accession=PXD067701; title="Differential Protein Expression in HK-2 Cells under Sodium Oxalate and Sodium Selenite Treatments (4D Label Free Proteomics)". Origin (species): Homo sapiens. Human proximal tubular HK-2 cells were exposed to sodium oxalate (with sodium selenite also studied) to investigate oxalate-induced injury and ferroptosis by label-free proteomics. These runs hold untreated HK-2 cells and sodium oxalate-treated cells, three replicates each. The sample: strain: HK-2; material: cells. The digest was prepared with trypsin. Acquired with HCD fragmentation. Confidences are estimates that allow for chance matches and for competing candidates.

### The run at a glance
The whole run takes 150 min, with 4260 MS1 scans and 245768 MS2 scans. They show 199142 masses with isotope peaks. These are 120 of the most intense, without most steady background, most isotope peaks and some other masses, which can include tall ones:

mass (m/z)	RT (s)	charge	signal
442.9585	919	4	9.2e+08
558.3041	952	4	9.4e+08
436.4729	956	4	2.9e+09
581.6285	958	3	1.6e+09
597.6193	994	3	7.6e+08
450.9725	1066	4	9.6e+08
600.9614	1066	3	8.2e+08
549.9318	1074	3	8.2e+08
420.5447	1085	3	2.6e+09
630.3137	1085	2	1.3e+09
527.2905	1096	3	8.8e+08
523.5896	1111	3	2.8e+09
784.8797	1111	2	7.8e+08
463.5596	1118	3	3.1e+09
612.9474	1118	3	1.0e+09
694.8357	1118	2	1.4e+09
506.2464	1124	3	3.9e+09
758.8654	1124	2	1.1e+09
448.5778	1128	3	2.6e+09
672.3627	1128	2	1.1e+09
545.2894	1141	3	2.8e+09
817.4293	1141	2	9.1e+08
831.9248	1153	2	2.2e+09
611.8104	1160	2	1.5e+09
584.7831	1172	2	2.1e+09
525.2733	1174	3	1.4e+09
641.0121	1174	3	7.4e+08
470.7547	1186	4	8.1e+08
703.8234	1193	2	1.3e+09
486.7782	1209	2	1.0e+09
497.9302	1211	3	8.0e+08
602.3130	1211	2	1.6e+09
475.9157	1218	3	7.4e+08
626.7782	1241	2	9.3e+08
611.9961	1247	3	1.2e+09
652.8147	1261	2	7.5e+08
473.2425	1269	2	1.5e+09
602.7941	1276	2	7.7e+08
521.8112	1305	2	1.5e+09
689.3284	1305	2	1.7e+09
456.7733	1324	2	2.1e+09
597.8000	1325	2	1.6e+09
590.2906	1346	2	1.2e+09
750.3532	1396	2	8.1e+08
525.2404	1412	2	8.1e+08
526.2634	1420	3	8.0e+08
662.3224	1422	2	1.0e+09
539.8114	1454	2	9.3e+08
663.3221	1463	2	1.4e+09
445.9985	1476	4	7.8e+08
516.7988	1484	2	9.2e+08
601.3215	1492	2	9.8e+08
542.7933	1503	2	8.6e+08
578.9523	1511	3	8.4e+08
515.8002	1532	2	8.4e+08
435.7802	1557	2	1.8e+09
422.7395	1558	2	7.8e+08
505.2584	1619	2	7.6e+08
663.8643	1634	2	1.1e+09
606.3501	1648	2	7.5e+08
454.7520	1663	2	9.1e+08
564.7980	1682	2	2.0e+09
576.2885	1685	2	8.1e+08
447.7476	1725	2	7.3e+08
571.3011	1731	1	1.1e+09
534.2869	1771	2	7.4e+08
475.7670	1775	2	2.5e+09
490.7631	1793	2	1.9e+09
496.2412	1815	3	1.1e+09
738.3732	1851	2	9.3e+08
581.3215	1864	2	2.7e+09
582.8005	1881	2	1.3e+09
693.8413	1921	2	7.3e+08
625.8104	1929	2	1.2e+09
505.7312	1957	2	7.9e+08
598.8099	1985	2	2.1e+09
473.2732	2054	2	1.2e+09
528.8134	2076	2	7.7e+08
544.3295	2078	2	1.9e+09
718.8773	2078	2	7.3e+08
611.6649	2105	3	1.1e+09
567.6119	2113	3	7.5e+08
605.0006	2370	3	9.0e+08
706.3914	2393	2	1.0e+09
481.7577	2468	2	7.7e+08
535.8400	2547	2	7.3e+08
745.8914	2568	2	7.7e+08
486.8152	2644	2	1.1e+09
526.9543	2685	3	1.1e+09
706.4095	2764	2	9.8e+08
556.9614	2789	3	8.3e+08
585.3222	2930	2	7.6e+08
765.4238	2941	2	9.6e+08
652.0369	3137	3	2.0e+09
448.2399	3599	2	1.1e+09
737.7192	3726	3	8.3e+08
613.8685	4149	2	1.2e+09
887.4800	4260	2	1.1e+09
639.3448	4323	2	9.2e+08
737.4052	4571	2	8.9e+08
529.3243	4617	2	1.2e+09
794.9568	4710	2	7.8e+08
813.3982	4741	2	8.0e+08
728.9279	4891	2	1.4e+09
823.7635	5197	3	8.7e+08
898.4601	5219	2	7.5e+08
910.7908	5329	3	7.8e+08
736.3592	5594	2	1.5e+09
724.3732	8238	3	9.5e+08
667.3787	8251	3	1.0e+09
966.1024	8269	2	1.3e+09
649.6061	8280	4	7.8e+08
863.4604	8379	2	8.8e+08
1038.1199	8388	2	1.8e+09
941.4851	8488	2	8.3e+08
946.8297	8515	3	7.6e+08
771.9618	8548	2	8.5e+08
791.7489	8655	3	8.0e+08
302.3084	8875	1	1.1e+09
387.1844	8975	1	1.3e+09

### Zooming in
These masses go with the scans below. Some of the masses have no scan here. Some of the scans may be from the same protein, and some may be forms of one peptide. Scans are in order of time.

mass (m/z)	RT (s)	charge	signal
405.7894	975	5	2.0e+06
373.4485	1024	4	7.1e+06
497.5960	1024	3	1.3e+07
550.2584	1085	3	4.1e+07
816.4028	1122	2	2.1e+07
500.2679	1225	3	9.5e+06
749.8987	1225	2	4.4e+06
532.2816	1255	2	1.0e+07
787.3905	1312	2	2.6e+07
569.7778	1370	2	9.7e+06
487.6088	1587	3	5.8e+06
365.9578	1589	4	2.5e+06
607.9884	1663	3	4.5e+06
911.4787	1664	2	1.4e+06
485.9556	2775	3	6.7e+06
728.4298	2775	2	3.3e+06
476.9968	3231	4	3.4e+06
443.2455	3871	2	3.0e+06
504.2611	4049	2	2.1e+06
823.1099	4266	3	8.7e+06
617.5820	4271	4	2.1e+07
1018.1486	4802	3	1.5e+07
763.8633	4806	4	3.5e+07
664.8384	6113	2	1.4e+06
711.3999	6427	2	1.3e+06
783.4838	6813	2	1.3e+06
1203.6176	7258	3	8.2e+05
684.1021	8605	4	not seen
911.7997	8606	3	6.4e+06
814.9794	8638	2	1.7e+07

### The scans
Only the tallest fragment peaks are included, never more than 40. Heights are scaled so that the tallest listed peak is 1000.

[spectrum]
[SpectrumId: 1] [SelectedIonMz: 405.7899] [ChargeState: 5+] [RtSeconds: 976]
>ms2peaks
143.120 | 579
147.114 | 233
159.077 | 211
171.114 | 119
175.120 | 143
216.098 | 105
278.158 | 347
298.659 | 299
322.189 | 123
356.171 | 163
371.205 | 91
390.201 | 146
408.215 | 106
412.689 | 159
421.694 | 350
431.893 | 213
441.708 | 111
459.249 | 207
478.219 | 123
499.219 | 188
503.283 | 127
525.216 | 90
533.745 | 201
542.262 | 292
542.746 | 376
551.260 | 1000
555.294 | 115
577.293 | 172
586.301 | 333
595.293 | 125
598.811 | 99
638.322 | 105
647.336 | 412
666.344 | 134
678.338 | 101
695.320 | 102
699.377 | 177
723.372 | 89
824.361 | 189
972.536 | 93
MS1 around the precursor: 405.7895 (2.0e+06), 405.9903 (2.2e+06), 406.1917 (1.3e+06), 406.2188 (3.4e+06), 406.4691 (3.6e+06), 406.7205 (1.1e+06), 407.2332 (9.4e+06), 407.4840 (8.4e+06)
Fragment matches:
y1 175.12
y2 322.19
y3 459.25
y4^2+ 298.66
y5^2+ 356.17
y6^2+ 421.69
b8^2+ 441.71
b9^2+ 499.22
y6-H2O 824.36
y6-H2O^2+ 412.69
Rank 1: KSEEAHAEDSVMDHHFR
Estimated confidence: very strong

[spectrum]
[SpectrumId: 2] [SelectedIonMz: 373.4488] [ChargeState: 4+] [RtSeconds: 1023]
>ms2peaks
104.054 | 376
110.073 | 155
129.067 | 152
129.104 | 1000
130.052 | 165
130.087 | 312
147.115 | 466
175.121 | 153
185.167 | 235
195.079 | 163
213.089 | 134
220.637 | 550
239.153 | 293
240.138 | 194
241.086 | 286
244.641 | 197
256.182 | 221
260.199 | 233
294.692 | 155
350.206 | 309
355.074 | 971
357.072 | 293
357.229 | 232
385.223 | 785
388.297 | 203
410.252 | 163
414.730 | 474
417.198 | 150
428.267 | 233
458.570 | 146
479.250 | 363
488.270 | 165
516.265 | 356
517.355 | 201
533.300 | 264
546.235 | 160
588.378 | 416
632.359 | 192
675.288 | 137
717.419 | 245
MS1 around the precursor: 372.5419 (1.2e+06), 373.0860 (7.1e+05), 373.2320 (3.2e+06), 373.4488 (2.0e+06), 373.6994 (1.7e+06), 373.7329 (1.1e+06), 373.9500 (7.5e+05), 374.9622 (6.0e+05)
Fragment matches:
y1 147.12
y2 260.20
y3 388.30
y5 588.38
y5^2+ 294.69
y6 717.42
b2 256.18
b3 385.22
b4 516.27
y1-H2O 129.10
y1-NH3 130.09
y6-H2O^2+ 350.21
y7-H2O^2+ 414.73
y8-H2O^2+ 479.25
b2-NH3 239.15
a3 357.23
a4 488.27
int REM 417.20
imm(M) 104.05
Rank 1: VREMEEEAEKLK
Estimated confidence: very strong

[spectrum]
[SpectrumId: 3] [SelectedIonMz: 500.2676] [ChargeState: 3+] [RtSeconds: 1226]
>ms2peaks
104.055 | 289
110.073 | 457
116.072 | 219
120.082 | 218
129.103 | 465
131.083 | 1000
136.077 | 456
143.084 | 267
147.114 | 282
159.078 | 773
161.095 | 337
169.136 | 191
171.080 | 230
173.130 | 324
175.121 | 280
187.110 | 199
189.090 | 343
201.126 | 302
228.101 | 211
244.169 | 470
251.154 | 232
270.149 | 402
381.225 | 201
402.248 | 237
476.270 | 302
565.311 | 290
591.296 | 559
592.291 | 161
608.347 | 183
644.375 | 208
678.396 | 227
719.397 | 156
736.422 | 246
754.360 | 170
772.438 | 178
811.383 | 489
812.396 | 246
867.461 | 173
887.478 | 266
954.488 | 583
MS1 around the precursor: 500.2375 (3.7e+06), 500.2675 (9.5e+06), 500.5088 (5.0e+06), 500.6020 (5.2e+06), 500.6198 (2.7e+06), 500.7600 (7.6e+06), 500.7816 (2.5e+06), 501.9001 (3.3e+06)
Fragment matches:
y1 147.11
y2 244.17
y3 381.23
y5 608.35
y6 736.42
y7 867.46
y8 954.49
b2 159.08
y1-H2O 129.10
y6-NH3 719.40
a2 131.08
imm(M) 104.06
imm(H) 110.07
Rank 1: SAVSTVSMQNIHPK
Estimated confidence: very strong

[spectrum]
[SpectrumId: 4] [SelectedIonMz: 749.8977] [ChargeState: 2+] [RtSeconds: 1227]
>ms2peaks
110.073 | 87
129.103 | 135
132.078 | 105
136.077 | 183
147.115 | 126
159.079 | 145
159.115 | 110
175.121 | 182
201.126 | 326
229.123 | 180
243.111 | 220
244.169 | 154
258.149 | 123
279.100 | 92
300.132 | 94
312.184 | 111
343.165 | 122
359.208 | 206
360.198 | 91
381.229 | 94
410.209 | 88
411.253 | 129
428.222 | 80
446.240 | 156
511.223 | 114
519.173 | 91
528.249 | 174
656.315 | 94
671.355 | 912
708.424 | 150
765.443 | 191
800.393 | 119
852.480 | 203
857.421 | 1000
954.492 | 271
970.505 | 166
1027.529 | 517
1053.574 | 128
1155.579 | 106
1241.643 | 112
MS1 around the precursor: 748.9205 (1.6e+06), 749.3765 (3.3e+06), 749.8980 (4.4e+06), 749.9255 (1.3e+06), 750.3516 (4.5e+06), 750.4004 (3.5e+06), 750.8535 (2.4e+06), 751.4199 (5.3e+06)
Same neutral mass as scan 3, in a different charge state and at about the same time. The peaks in common include scan 3's b2, y1, y2, y3 and y8.
Fragment matches:
y1 147.12
y2 244.17
y3 381.23
y8 954.49
y9 1053.57
y11 1241.64
b2 159.08
b3 258.15
y1-H2O 129.10
b5-H2O 428.22
imm(H) 110.07
Rank 1: SAVSTVSMQNIHPK
Estimated confidence: strong

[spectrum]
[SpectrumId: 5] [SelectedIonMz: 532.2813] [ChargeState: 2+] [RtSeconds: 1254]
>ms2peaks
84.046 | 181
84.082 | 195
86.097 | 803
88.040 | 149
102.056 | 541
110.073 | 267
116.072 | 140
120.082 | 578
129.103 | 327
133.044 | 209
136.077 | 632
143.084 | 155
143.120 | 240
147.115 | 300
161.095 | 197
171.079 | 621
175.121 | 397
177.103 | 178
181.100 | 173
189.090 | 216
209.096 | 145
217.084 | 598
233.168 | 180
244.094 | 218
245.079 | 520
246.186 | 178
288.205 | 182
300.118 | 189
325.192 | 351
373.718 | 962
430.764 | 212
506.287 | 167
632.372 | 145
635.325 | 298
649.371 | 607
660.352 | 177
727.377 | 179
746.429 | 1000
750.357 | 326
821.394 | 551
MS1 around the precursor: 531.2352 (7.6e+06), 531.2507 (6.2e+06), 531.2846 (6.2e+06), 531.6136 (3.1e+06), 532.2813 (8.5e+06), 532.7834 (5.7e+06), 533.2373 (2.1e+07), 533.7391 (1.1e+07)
Fragment matches:
y1 175.12
y2 288.21
y5 649.37
y5^2+ 325.19
y6 746.43
y6^2+ 373.72
b2 189.09
b2-H2O 171.08
b3-H2O 300.12
a2 161.10
imm(E-H2O) 84.05
imm(L/I) 86.10
imm(E) 102.06
imm(Y) 136.08
Rank 1: STEPPTYLR
Estimated confidence: very strong

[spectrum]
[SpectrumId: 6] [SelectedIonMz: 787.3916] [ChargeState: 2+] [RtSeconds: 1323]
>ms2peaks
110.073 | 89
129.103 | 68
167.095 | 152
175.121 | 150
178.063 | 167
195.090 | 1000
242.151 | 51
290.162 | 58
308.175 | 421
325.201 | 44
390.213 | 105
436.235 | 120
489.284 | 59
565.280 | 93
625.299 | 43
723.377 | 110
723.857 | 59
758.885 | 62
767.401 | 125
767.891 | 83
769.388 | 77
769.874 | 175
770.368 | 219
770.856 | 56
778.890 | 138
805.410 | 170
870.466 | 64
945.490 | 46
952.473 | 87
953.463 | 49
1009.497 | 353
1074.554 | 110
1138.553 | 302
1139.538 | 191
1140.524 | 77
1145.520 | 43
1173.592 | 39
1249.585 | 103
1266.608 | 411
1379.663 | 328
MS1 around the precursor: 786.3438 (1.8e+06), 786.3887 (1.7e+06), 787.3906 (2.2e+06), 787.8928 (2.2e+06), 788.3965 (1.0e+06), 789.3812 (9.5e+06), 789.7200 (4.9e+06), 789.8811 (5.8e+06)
Fragment matches:
y1 175.12
y3 390.21
y4 489.28
y7 805.41
y8 952.47
y9 1009.50
y10 1138.55
y11 1266.61
y13^2+ 758.89
b2 195.09
b3 308.18
b4 436.24
b5 565.28
y11-NH3 1249.59
b3-H2O 290.16
a2 167.10
int LQ 242.15
imm(H) 110.07
Rank 1: GHLQEGFGC[+57.0215]VVTNR
Estimated confidence: very strong

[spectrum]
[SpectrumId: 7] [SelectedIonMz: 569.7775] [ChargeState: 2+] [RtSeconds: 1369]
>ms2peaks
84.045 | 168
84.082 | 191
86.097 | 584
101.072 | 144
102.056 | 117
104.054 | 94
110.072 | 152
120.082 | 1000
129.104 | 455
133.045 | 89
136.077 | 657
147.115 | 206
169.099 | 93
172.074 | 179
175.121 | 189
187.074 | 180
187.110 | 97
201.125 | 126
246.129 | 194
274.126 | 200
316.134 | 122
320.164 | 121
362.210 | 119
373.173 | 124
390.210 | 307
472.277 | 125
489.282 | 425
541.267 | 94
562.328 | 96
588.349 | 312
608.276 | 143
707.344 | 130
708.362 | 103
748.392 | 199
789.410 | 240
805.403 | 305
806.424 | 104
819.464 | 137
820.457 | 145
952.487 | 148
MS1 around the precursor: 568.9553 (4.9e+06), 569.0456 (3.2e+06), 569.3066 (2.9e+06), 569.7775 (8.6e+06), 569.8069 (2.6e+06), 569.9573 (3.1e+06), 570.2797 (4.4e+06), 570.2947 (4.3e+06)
Relative to scan 6, the neutral mass is about 435.23 Da lighter. Recurring here: scan 6's y1, y3, y4, y7 and y8.
Fragment matches:
y1 175.12
y3 390.21
y4 489.28
y5 588.35
y6 748.39
y7 805.40
y8 952.49
b2 187.07
b3-H2O 316.13
a1 102.06
imm(E-H2O) 84.05
imm(F) 120.08
imm(C(cam)) 133.05
Rank 1: EGFGC[+57.0215]VVTNR
Estimated confidence: very strong

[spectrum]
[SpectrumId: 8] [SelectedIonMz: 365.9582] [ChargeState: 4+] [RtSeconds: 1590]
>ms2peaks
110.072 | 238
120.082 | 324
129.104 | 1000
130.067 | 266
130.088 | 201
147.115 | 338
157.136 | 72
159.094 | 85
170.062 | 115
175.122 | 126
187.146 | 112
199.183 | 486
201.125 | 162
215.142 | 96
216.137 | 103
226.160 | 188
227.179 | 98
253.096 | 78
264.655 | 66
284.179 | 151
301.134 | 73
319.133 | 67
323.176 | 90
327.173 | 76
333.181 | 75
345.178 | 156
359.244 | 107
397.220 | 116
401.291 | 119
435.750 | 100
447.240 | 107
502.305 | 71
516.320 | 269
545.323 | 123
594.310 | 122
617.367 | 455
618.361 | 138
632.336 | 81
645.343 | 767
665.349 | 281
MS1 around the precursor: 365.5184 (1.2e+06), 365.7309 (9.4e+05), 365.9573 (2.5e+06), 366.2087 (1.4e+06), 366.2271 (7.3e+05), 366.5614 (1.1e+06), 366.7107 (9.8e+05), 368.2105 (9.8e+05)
Fragment matches:
y1 147.12
y3 447.24
y4 594.31
y5 665.35
y5^2+ 333.18
b2 216.14
b3 345.18
y1-H2O 129.10
y1-NH3 130.09
b3-H2O 327.17
imm(H) 110.07
imm(F) 120.08
Rank 1: SKEPQLIAFYHK
Estimated confidence: very strong

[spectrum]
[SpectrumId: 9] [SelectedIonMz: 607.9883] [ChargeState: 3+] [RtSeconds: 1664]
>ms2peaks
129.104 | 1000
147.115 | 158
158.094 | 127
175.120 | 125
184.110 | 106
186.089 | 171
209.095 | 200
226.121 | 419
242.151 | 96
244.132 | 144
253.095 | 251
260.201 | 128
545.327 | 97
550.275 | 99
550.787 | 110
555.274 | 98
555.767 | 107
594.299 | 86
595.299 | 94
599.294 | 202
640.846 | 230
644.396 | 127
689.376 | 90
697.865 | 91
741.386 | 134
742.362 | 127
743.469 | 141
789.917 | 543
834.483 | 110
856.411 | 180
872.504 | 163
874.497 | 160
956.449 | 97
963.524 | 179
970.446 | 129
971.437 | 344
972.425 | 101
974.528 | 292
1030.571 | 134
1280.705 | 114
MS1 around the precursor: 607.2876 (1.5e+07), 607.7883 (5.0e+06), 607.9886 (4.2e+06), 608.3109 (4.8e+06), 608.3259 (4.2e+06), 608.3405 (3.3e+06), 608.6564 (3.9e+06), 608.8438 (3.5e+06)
Fragment matches:
y1 175.12
y4 545.33
y5 644.40
y6 743.47
y7 872.50
y11 1280.71
y11^2+ 640.85
y12^2+ 697.87
y13^2+ 741.39
y14^2+ 789.92
b2 244.13
y1-NH3 158.09
b2-H2O 226.12
Rank 1: DKPSNPSSHEVVAWIR
Estimated confidence: very strong

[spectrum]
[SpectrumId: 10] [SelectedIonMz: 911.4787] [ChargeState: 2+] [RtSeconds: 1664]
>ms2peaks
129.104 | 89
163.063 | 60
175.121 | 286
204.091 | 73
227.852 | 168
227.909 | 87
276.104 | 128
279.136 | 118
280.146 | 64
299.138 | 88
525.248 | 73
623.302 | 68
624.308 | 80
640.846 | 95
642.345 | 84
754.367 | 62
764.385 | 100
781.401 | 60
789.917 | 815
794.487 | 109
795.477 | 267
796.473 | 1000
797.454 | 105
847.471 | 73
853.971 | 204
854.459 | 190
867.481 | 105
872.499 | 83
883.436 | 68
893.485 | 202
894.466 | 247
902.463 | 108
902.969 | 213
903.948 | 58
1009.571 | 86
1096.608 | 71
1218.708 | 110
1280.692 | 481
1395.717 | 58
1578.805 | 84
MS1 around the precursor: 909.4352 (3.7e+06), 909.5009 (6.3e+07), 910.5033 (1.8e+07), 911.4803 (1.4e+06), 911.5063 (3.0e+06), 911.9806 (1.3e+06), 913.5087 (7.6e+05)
The same neutral mass as scan 9, in a different charge state and at about the same time. The peaks in common include that scan's y1, y7, y11, y11^2+ and y14^2+.
Fragment matches:
y1 175.12
y7 872.50
y8 1009.57
y9 1096.61
y11 1280.69
y11^2+ 640.85
y14 1578.81
y14^2+ 789.92
y15^2+ 853.97
y14-NH3^2+ 781.40
prec-H2O^2+ 902.46
prec-NH3^2+ 902.97
int PSN 299.14
Rank 1: DKPSNPSSHEVVAWIR
Estimated confidence: strong

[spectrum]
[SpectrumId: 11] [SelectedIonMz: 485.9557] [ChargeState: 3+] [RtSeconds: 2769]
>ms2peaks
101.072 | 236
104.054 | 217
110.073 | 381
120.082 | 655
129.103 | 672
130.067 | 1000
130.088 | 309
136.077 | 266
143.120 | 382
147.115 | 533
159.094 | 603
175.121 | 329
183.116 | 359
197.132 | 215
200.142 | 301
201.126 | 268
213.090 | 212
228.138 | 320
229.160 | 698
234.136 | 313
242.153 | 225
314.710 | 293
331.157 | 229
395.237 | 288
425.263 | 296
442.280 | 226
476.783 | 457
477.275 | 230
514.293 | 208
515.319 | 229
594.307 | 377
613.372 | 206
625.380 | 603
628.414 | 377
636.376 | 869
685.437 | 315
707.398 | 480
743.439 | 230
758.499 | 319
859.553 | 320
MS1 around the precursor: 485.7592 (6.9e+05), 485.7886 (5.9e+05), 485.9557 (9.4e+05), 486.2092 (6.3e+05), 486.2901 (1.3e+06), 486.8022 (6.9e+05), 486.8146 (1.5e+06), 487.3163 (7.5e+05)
Fragment matches:
y1 147.12
y3 395.24
y5 636.38
b5 594.31
y1-H2O 129.10
y1-NH3 130.09
imm(Q) 101.07
imm(H) 110.07
imm(F) 120.08
Rank 1: IHQTNLILQTFK
Estimated confidence: weak

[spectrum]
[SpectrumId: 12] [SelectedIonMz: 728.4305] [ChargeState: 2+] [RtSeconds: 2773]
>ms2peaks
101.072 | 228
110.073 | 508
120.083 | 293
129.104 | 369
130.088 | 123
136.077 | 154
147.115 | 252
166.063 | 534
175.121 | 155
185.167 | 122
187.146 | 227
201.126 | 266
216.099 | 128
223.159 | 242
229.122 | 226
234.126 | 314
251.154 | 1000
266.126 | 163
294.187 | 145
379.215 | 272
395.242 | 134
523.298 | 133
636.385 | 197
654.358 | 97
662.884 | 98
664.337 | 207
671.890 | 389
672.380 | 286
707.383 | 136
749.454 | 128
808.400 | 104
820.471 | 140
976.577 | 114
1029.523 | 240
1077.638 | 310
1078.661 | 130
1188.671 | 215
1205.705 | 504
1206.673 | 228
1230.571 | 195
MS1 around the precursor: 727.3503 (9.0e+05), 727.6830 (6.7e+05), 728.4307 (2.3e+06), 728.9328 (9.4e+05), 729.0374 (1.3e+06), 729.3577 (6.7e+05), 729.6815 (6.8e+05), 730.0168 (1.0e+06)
Fragment matches:
y1 147.12
y2 294.19
y4 523.30
y5 636.39
y6 749.45
y8 976.58
y9 1077.64
y10 1205.71
y11^2+ 671.89
b2 251.15
b3 379.22
b6 707.38
b7 820.47
y1-H2O 129.10
y1-NH3 130.09
y10-NH3 1188.67
y11-H2O^2+ 662.88
a2 223.16
int TN 216.10
int HQ 266.13
imm(Q) 101.07
imm(H) 110.07
imm(F) 120.08
Rank 1: IHQTNLILQTFK
Estimated confidence: very strong

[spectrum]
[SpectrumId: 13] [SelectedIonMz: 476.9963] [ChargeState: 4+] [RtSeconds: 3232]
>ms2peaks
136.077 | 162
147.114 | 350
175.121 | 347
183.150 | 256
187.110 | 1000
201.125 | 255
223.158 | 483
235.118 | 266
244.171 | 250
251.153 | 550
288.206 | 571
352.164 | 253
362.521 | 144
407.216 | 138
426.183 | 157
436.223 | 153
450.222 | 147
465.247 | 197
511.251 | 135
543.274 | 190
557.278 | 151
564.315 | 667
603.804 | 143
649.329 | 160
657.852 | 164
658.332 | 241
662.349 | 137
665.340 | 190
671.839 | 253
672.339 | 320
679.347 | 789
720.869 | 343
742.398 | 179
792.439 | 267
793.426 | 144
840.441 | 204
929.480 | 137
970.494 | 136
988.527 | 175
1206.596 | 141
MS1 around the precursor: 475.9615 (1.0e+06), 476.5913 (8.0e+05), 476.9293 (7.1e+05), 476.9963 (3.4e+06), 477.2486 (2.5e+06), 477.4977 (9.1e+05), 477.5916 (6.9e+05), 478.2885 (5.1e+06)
Fragment matches:
y1 175.12
y2 288.21
y4 564.32
y5 679.35
y6 792.44
y7 929.48
y9 1206.60
y9^2+ 603.80
y10^2+ 672.34
y11^2+ 720.87
b3 352.16
b4 465.25
b9^2+ 557.28
a2 187.11
int HL-CO 223.16
int HL 251.15
imm(Y) 136.08
Rank 1: DVHLPHNYHIDFEIR
Estimated confidence: very strong

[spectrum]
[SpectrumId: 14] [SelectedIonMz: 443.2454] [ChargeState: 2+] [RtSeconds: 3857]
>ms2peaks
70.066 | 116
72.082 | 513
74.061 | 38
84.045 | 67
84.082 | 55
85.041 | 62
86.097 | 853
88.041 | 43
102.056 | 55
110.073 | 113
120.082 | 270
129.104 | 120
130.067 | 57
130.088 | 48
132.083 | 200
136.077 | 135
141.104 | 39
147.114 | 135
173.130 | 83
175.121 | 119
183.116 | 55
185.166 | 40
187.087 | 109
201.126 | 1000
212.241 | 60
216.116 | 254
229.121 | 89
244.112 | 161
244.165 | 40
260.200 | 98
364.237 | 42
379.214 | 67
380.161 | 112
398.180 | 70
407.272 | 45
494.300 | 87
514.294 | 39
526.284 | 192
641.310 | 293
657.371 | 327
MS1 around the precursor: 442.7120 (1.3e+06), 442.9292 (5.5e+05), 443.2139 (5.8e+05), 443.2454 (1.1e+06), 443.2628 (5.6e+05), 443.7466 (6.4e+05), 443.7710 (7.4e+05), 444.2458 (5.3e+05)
Fragment matches:
y1 147.11
y2 260.20
y3 407.27
y4 494.30
y5 657.37
b2 229.12
y1-H2O 129.10
y1-NH3 130.09
a1 88.04
a2 201.13
imm(K-NH3) 84.08
imm(L/I) 86.10
imm(F) 120.08
imm(Y) 136.08
Rank 1: DIYSFIK
Estimated confidence: weak
Next best: DIYSFLK - weak
The sequence fits with Ile and with Leu.

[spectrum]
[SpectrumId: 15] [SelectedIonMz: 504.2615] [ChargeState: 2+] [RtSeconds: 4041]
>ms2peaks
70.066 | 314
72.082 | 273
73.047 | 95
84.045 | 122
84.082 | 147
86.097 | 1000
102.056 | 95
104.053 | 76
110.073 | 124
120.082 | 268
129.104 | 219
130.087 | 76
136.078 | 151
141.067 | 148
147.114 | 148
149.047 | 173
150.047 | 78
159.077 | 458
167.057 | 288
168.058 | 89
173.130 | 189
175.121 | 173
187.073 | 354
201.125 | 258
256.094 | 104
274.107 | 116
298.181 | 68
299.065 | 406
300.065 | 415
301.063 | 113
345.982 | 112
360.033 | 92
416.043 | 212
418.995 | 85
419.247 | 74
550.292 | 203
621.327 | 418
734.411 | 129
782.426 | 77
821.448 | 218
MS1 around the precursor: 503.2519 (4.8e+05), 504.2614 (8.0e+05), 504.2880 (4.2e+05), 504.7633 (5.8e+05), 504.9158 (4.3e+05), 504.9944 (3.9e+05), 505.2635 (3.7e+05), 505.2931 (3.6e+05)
Fragment matches:
y1 175.12
y3 419.25
y4 550.29
y5 621.33
y6 734.41
y7 821.45
b2 187.07
b3 274.11
b3-H2O 256.09
a2 159.08
int SL-CO 173.13
int SL 201.13
imm(L/I) 86.10
imm(M) 104.05
Rank 1: DASLAMLMR
Estimated confidence: very strong

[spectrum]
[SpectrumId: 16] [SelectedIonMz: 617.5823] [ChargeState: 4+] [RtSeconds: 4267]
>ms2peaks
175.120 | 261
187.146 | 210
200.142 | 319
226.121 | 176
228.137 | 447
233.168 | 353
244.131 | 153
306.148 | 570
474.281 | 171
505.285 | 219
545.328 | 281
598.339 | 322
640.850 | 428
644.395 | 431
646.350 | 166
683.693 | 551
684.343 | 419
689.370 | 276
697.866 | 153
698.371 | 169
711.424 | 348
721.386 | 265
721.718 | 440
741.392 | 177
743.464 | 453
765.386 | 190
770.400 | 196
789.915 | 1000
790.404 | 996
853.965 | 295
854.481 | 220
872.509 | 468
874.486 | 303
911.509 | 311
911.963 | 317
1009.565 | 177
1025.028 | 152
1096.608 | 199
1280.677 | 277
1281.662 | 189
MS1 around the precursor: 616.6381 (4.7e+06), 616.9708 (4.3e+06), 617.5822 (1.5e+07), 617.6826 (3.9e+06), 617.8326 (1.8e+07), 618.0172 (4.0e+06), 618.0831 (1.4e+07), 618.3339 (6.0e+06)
Relative to scan 9, the neutral mass is about 645.36 Da heavier. Shared peaks include scan 9's y5, y6, y7, y11, y11^2+, y12^2+, y13^2+ and y14^2+.
Fragment matches:
y1 175.12
y3 474.28
y4 545.33
y5 644.40
y6 743.46
y7 872.51
y8 1009.57
y8^2+ 505.29
y9 1096.61
y11 1280.68
y11^2+ 640.85
y12^2+ 697.87
y13^2+ 741.39
y14^2+ 789.92
y15^2+ 853.97
y18^2+ 1025.03
y18^3+ 683.69
y19^3+ 721.39
y20^3+ 770.40
b3 306.15
b6 646.35
y7-H2O 854.48
int IN-CO 200.14
int IN 228.14
int DK 244.13
y12^2+ M+1 698.37
y19^3+ M+1 721.72
Rank 1: TGFINLDKPSNPSSHEVVAWIR
Estimated confidence: very strong

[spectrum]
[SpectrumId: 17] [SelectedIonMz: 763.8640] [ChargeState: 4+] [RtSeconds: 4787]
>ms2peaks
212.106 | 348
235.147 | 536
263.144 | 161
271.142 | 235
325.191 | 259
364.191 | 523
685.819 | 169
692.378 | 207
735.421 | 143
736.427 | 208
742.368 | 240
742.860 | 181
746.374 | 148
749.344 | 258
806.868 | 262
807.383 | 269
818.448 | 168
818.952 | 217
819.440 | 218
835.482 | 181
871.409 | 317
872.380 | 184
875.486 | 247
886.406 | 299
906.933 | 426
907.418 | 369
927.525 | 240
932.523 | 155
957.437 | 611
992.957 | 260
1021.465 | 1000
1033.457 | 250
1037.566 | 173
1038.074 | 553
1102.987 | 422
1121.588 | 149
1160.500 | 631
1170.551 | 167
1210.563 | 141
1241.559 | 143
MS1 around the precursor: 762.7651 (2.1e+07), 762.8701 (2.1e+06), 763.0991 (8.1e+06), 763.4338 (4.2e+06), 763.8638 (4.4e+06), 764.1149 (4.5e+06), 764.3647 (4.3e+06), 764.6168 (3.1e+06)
Fragment matches:
y7 749.34
y8 886.41
y9 1033.46
y11 1241.56
y14^2+ 806.87
y17^2+ 957.44
y18^2+ 992.96
y19^2+ 1021.47
y20^2+ 1102.99
y21^2+ 1160.50
b3 364.19
int VGN 271.14
Rank 1: SIYVGNVDYGATAEELEAHFHGC[+57.0215]GSVNR
Estimated confidence: strong

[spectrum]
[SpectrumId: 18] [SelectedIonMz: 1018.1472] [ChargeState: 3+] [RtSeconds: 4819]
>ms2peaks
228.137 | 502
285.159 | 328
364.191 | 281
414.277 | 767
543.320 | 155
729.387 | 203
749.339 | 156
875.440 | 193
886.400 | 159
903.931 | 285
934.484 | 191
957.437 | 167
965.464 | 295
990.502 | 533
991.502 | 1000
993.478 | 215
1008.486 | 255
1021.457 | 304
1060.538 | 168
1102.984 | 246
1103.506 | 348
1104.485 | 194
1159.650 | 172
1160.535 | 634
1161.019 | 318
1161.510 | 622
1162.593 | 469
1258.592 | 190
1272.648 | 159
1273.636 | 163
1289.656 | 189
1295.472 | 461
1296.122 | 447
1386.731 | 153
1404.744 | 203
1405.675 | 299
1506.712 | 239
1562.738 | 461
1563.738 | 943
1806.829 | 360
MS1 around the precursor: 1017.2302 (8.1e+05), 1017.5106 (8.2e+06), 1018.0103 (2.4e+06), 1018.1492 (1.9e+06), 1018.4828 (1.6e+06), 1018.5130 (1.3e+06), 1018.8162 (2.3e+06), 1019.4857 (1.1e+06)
The same neutral mass as scan 17, at another charge. The peaks in common include scan 17's b3, y7, y8, y17^2+, y19^2+ and y20^2+.
Fragment matches:
y7 749.34
y8 886.40
y17^2+ 957.44
y19^2+ 1021.46
y20^2+ 1102.98
b3 364.19
b9-H2O 993.48
Rank 1: SIYVGNVDYGATAEELEAHFHGC[+57.0215]GSVNR
Estimated confidence: weak

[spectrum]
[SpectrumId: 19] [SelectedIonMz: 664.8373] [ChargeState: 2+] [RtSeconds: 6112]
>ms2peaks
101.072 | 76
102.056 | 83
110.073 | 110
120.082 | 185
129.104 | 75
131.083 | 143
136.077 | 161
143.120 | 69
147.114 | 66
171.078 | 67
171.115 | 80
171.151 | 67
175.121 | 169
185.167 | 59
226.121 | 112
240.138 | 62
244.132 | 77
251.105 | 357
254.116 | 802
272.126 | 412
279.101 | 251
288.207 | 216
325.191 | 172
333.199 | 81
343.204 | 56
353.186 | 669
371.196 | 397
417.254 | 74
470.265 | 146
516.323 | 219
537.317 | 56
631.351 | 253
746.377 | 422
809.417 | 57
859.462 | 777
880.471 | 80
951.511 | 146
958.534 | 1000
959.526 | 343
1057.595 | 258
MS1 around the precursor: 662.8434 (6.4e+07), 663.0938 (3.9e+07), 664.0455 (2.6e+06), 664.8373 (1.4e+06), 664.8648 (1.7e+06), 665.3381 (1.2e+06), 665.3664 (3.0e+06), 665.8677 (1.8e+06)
Fragment matches:
y1 147.11
y2 333.20
y6 809.42
y7 880.47
y8 951.51
b2 279.10
y1-H2O 129.10
a2 251.11
imm(F) 120.08
imm(Y) 136.08
Rank 1: DYVAATFDIWK
Estimated confidence: moderate

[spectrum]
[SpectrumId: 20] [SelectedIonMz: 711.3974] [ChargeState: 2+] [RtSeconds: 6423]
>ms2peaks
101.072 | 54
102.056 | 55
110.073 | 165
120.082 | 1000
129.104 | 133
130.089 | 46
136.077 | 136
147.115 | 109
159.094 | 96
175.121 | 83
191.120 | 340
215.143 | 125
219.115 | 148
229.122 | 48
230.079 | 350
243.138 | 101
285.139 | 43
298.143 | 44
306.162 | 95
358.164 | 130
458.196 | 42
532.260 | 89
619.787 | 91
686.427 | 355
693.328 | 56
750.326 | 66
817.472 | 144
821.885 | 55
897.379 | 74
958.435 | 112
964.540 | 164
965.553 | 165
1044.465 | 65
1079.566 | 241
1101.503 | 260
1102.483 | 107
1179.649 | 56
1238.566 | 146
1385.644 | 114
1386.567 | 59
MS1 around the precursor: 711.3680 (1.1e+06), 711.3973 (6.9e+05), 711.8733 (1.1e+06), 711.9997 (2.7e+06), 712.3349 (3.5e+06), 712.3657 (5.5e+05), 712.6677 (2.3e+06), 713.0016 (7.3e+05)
Fragment matches:
y1 147.12
y8 965.55
y10 1179.65
b2 243.14
b3 358.16
y1-H2O 129.10
y1-NH3 130.09
a2 215.14
imm(Q) 101.07
imm(E) 102.06
imm(F) 120.08
Rank 1: IEDVFTLQVVMK
Estimated confidence: strong

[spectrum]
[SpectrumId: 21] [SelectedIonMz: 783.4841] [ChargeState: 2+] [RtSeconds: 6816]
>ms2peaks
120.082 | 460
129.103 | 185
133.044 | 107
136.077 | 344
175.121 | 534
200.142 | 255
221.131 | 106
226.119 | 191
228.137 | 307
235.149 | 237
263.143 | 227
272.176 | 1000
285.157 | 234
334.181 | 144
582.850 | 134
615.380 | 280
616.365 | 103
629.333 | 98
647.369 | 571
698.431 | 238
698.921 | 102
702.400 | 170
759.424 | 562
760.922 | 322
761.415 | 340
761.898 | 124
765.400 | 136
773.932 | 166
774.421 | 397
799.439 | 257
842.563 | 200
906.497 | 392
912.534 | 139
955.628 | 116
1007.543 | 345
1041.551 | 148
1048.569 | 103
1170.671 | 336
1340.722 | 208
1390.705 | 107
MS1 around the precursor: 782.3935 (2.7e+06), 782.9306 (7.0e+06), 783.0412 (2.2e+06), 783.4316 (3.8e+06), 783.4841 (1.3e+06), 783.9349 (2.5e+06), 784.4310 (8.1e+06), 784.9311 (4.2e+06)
Fragment matches:
y1 175.12
y8 955.63
y12^2+ 698.43
Rank 1: GIPQNTILVQTLLR
Estimated confidence: weak

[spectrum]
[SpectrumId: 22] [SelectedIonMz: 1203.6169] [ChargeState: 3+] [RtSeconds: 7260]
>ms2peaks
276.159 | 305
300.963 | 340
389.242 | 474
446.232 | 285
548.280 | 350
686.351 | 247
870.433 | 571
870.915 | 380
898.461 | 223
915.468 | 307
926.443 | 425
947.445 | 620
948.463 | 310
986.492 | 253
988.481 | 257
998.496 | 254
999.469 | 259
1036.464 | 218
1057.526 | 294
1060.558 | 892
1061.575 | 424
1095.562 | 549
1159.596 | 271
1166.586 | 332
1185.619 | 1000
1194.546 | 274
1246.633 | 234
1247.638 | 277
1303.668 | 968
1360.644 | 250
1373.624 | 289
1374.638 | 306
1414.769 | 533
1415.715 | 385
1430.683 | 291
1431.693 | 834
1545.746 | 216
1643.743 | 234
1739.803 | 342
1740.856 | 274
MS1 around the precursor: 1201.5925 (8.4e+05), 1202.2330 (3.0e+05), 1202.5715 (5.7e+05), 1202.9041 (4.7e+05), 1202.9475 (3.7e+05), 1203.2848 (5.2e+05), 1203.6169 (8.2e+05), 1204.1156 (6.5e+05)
Fragment matches:
y2 276.16
y3 389.24
y8 947.45
y9 1060.56
y10 1159.60
y11 1246.63
y12 1303.67
b8-NH3 898.46
b13-NH3 1430.68
y11 M+1 1247.64
b13-NH3 M+1 1431.69
Rank 1: VTITNC[+57.0215]LLMNSVTVEEGSNIQGSVIC[+57.0215]NNAVIEK at M+2
Estimated confidence: weak

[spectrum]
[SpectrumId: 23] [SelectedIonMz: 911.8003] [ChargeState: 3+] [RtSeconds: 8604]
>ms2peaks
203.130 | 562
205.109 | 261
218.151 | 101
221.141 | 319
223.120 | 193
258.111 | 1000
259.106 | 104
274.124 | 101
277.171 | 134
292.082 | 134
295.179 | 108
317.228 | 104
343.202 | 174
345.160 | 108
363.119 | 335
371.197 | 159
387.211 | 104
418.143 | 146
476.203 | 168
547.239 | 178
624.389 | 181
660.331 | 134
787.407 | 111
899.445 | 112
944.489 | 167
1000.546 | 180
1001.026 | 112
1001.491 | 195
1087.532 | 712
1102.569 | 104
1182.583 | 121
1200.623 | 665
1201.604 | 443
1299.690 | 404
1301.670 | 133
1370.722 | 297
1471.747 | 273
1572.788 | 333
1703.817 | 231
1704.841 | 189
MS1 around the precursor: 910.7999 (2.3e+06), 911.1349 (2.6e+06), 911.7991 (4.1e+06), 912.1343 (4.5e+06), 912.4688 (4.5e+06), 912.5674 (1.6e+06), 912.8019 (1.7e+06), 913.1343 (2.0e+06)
Fragment matches:
y2 218.15
y6 624.39
y8 899.45
y10 1087.53
y11 1200.62
y12 1299.69
y13 1370.72
y14 1471.75
y15 1572.79
y16 1703.82
y18^2+ 944.49
y19^2+ 1001.03
b3 258.11
b4 371.20
y11-H2O 1182.58
a4 343.20
int IC[+57.0215] 274.12
int C[+57.0215]M 292.08
int AIC[+57.0215] 345.16
int C[+57.0215]MA 363.12
int MAIA 387.21
int AIC[+57.0215]M 476.20
Rank 1: GEAIC[+57.0215]MAIALMTTAVISTC[+57.0215]DHGIVAK
Estimated confidence: very strong

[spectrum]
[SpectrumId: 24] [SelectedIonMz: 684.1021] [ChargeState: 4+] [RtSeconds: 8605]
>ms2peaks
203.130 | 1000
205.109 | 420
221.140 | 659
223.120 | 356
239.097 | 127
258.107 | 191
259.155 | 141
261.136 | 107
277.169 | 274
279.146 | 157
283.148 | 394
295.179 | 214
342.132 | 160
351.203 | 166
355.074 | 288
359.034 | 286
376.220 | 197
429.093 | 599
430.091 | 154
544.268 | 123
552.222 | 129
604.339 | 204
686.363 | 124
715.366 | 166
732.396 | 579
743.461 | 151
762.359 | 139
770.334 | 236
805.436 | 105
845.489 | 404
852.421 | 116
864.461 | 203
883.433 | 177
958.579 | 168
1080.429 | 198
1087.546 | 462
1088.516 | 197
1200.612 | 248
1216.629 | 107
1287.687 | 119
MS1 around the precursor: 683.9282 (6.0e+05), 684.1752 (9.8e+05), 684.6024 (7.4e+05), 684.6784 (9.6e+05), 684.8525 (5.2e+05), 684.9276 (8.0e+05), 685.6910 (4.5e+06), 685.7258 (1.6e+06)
Fragment matches:
y10^2+ 544.27
y11 1200.61
y16^2+ 852.42
b3 258.11
Rank 1: GEAIC[+57.0215]MAIALMTTAVISTC[+57.0215]DHGIVAK
Estimated confidence: weak

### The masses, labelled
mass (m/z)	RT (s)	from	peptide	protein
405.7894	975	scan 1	KSEEAHAEDSVMDHHFR	SERBP1
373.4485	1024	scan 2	VREMEEEAEKLK	PABPN1 (or a close relative)
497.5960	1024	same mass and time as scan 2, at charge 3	VREMEEEAEKLK	PABPN1 (or a close relative)
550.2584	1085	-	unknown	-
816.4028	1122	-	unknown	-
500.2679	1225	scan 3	SAVSTVSMQNIHPK	SLC9A1
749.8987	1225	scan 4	SAVSTVSMQNIHPK	SLC9A1
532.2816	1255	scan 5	STEPPTYLR	SMARCB1
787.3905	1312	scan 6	GHLQEGFGC[+57.0215]VVTNR	SERBP1
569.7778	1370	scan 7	EGFGC[+57.0215]VVTNR	SERBP1
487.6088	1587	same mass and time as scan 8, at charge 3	SKEPQLIAFYHK	SLC9A1
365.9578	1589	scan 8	SKEPQLIAFYHK	SLC9A1
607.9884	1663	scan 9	DKPSNPSSHEVVAWIR	DKC1
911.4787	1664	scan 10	DKPSNPSSHEVVAWIR	DKC1
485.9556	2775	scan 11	IHQTNLILQTFK (only a guess)	PDCD10, if the peptide is right
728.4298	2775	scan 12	IHQTNLILQTFK	PDCD10
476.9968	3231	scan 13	DVHLPHNYHIDFEIR	FASTKD2
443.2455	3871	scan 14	DIYSFIK (I or L uncertain)	EIF2B3 (or a close relative)
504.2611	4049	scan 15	DASLAMLMR	EIF2B3
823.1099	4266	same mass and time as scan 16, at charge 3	TGFINLDKPSNPSSHEVVAWIR	DKC1
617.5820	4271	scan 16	TGFINLDKPSNPSSHEVVAWIR	DKC1
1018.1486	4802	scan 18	SIYVGNVDYGATAEELEAHFHGC[+57.0215]GSVNR (uncertain)	PABPN1 (or a close relative), if the peptide is right
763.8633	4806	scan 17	SIYVGNVDYGATAEELEAHFHGC[+57.0215]GSVNR	PABPN1 (or a close relative)
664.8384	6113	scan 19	DYVAATFDIWK (uncertain)	FASTKD2, if the peptide is right
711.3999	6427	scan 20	IEDVFTLQVVMK	FASTKD2
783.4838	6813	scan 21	GIPQNTILVQTLLR (only a guess)	FASTKD2, if the peptide is right
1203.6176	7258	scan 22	VTITNC[+57.0215]LLMNSVTVEEGSNIQGSVIC[+57.0215]NNAVIEK at M+2 (uncertain)	EIF2B3, if the peptide is right
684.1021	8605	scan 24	GEAIC[+57.0215]MAIALMTTAVISTC[+57.0215]DHGIVAK (uncertain)	DKC1, if the peptide is right
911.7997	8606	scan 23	GEAIC[+57.0215]MAIALMTTAVISTC[+57.0215]DHGIVAK	DKC1
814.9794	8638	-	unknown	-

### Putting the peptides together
- Scans 1, 6 and 7: 3 peptides of SERPINE1 mRNA-binding protein 1 (SERBP1, Q8NC51). These scans cover residues 3-16 and 329-345 of its 408 residues.
- Scans 2 and 17: 2 peptides of Polyadenylate-binding protein 2 (PABPN1, Q86U42). These scans cover residues 126-137 and 173-200 of its 306 residues. Each could also come from a close relative. Scan 18 may belong here too.
- Scans 3, 4 and 8: 2 peptides of Sodium/hydrogen exchanger 1 (SLC9A1, P19634). These scans cover residues 568-579 and 599-612 of its 815 residues.
- Scans 9, 10, 16 and 23: 3 peptides of H/ACA ribonucleoprotein complex subunit DKC1 (DKC1, O60832). These scans cover residues 89-110 and 340-365 of its 514 residues. Scan 24 may belong here too.
- Scans 13 and 20: 2 peptides of FAST kinase domain-containing protein 2, mitochondrial (FASTKD2, Q9NYY8). These scans cover residues 304-315 and 595-609 of its 710 residues. Scans 19 and 21 may belong here too.
- Scans 14 and 15: 2 peptides of Translation initiation factor eIF2B subunit gamma (EIF2B3, Q9NR50). These scans cover residues 125-133 and 262-268 of its 452 residues. 1 of the peptides could also come from a close relative. Scan 22 may belong here too.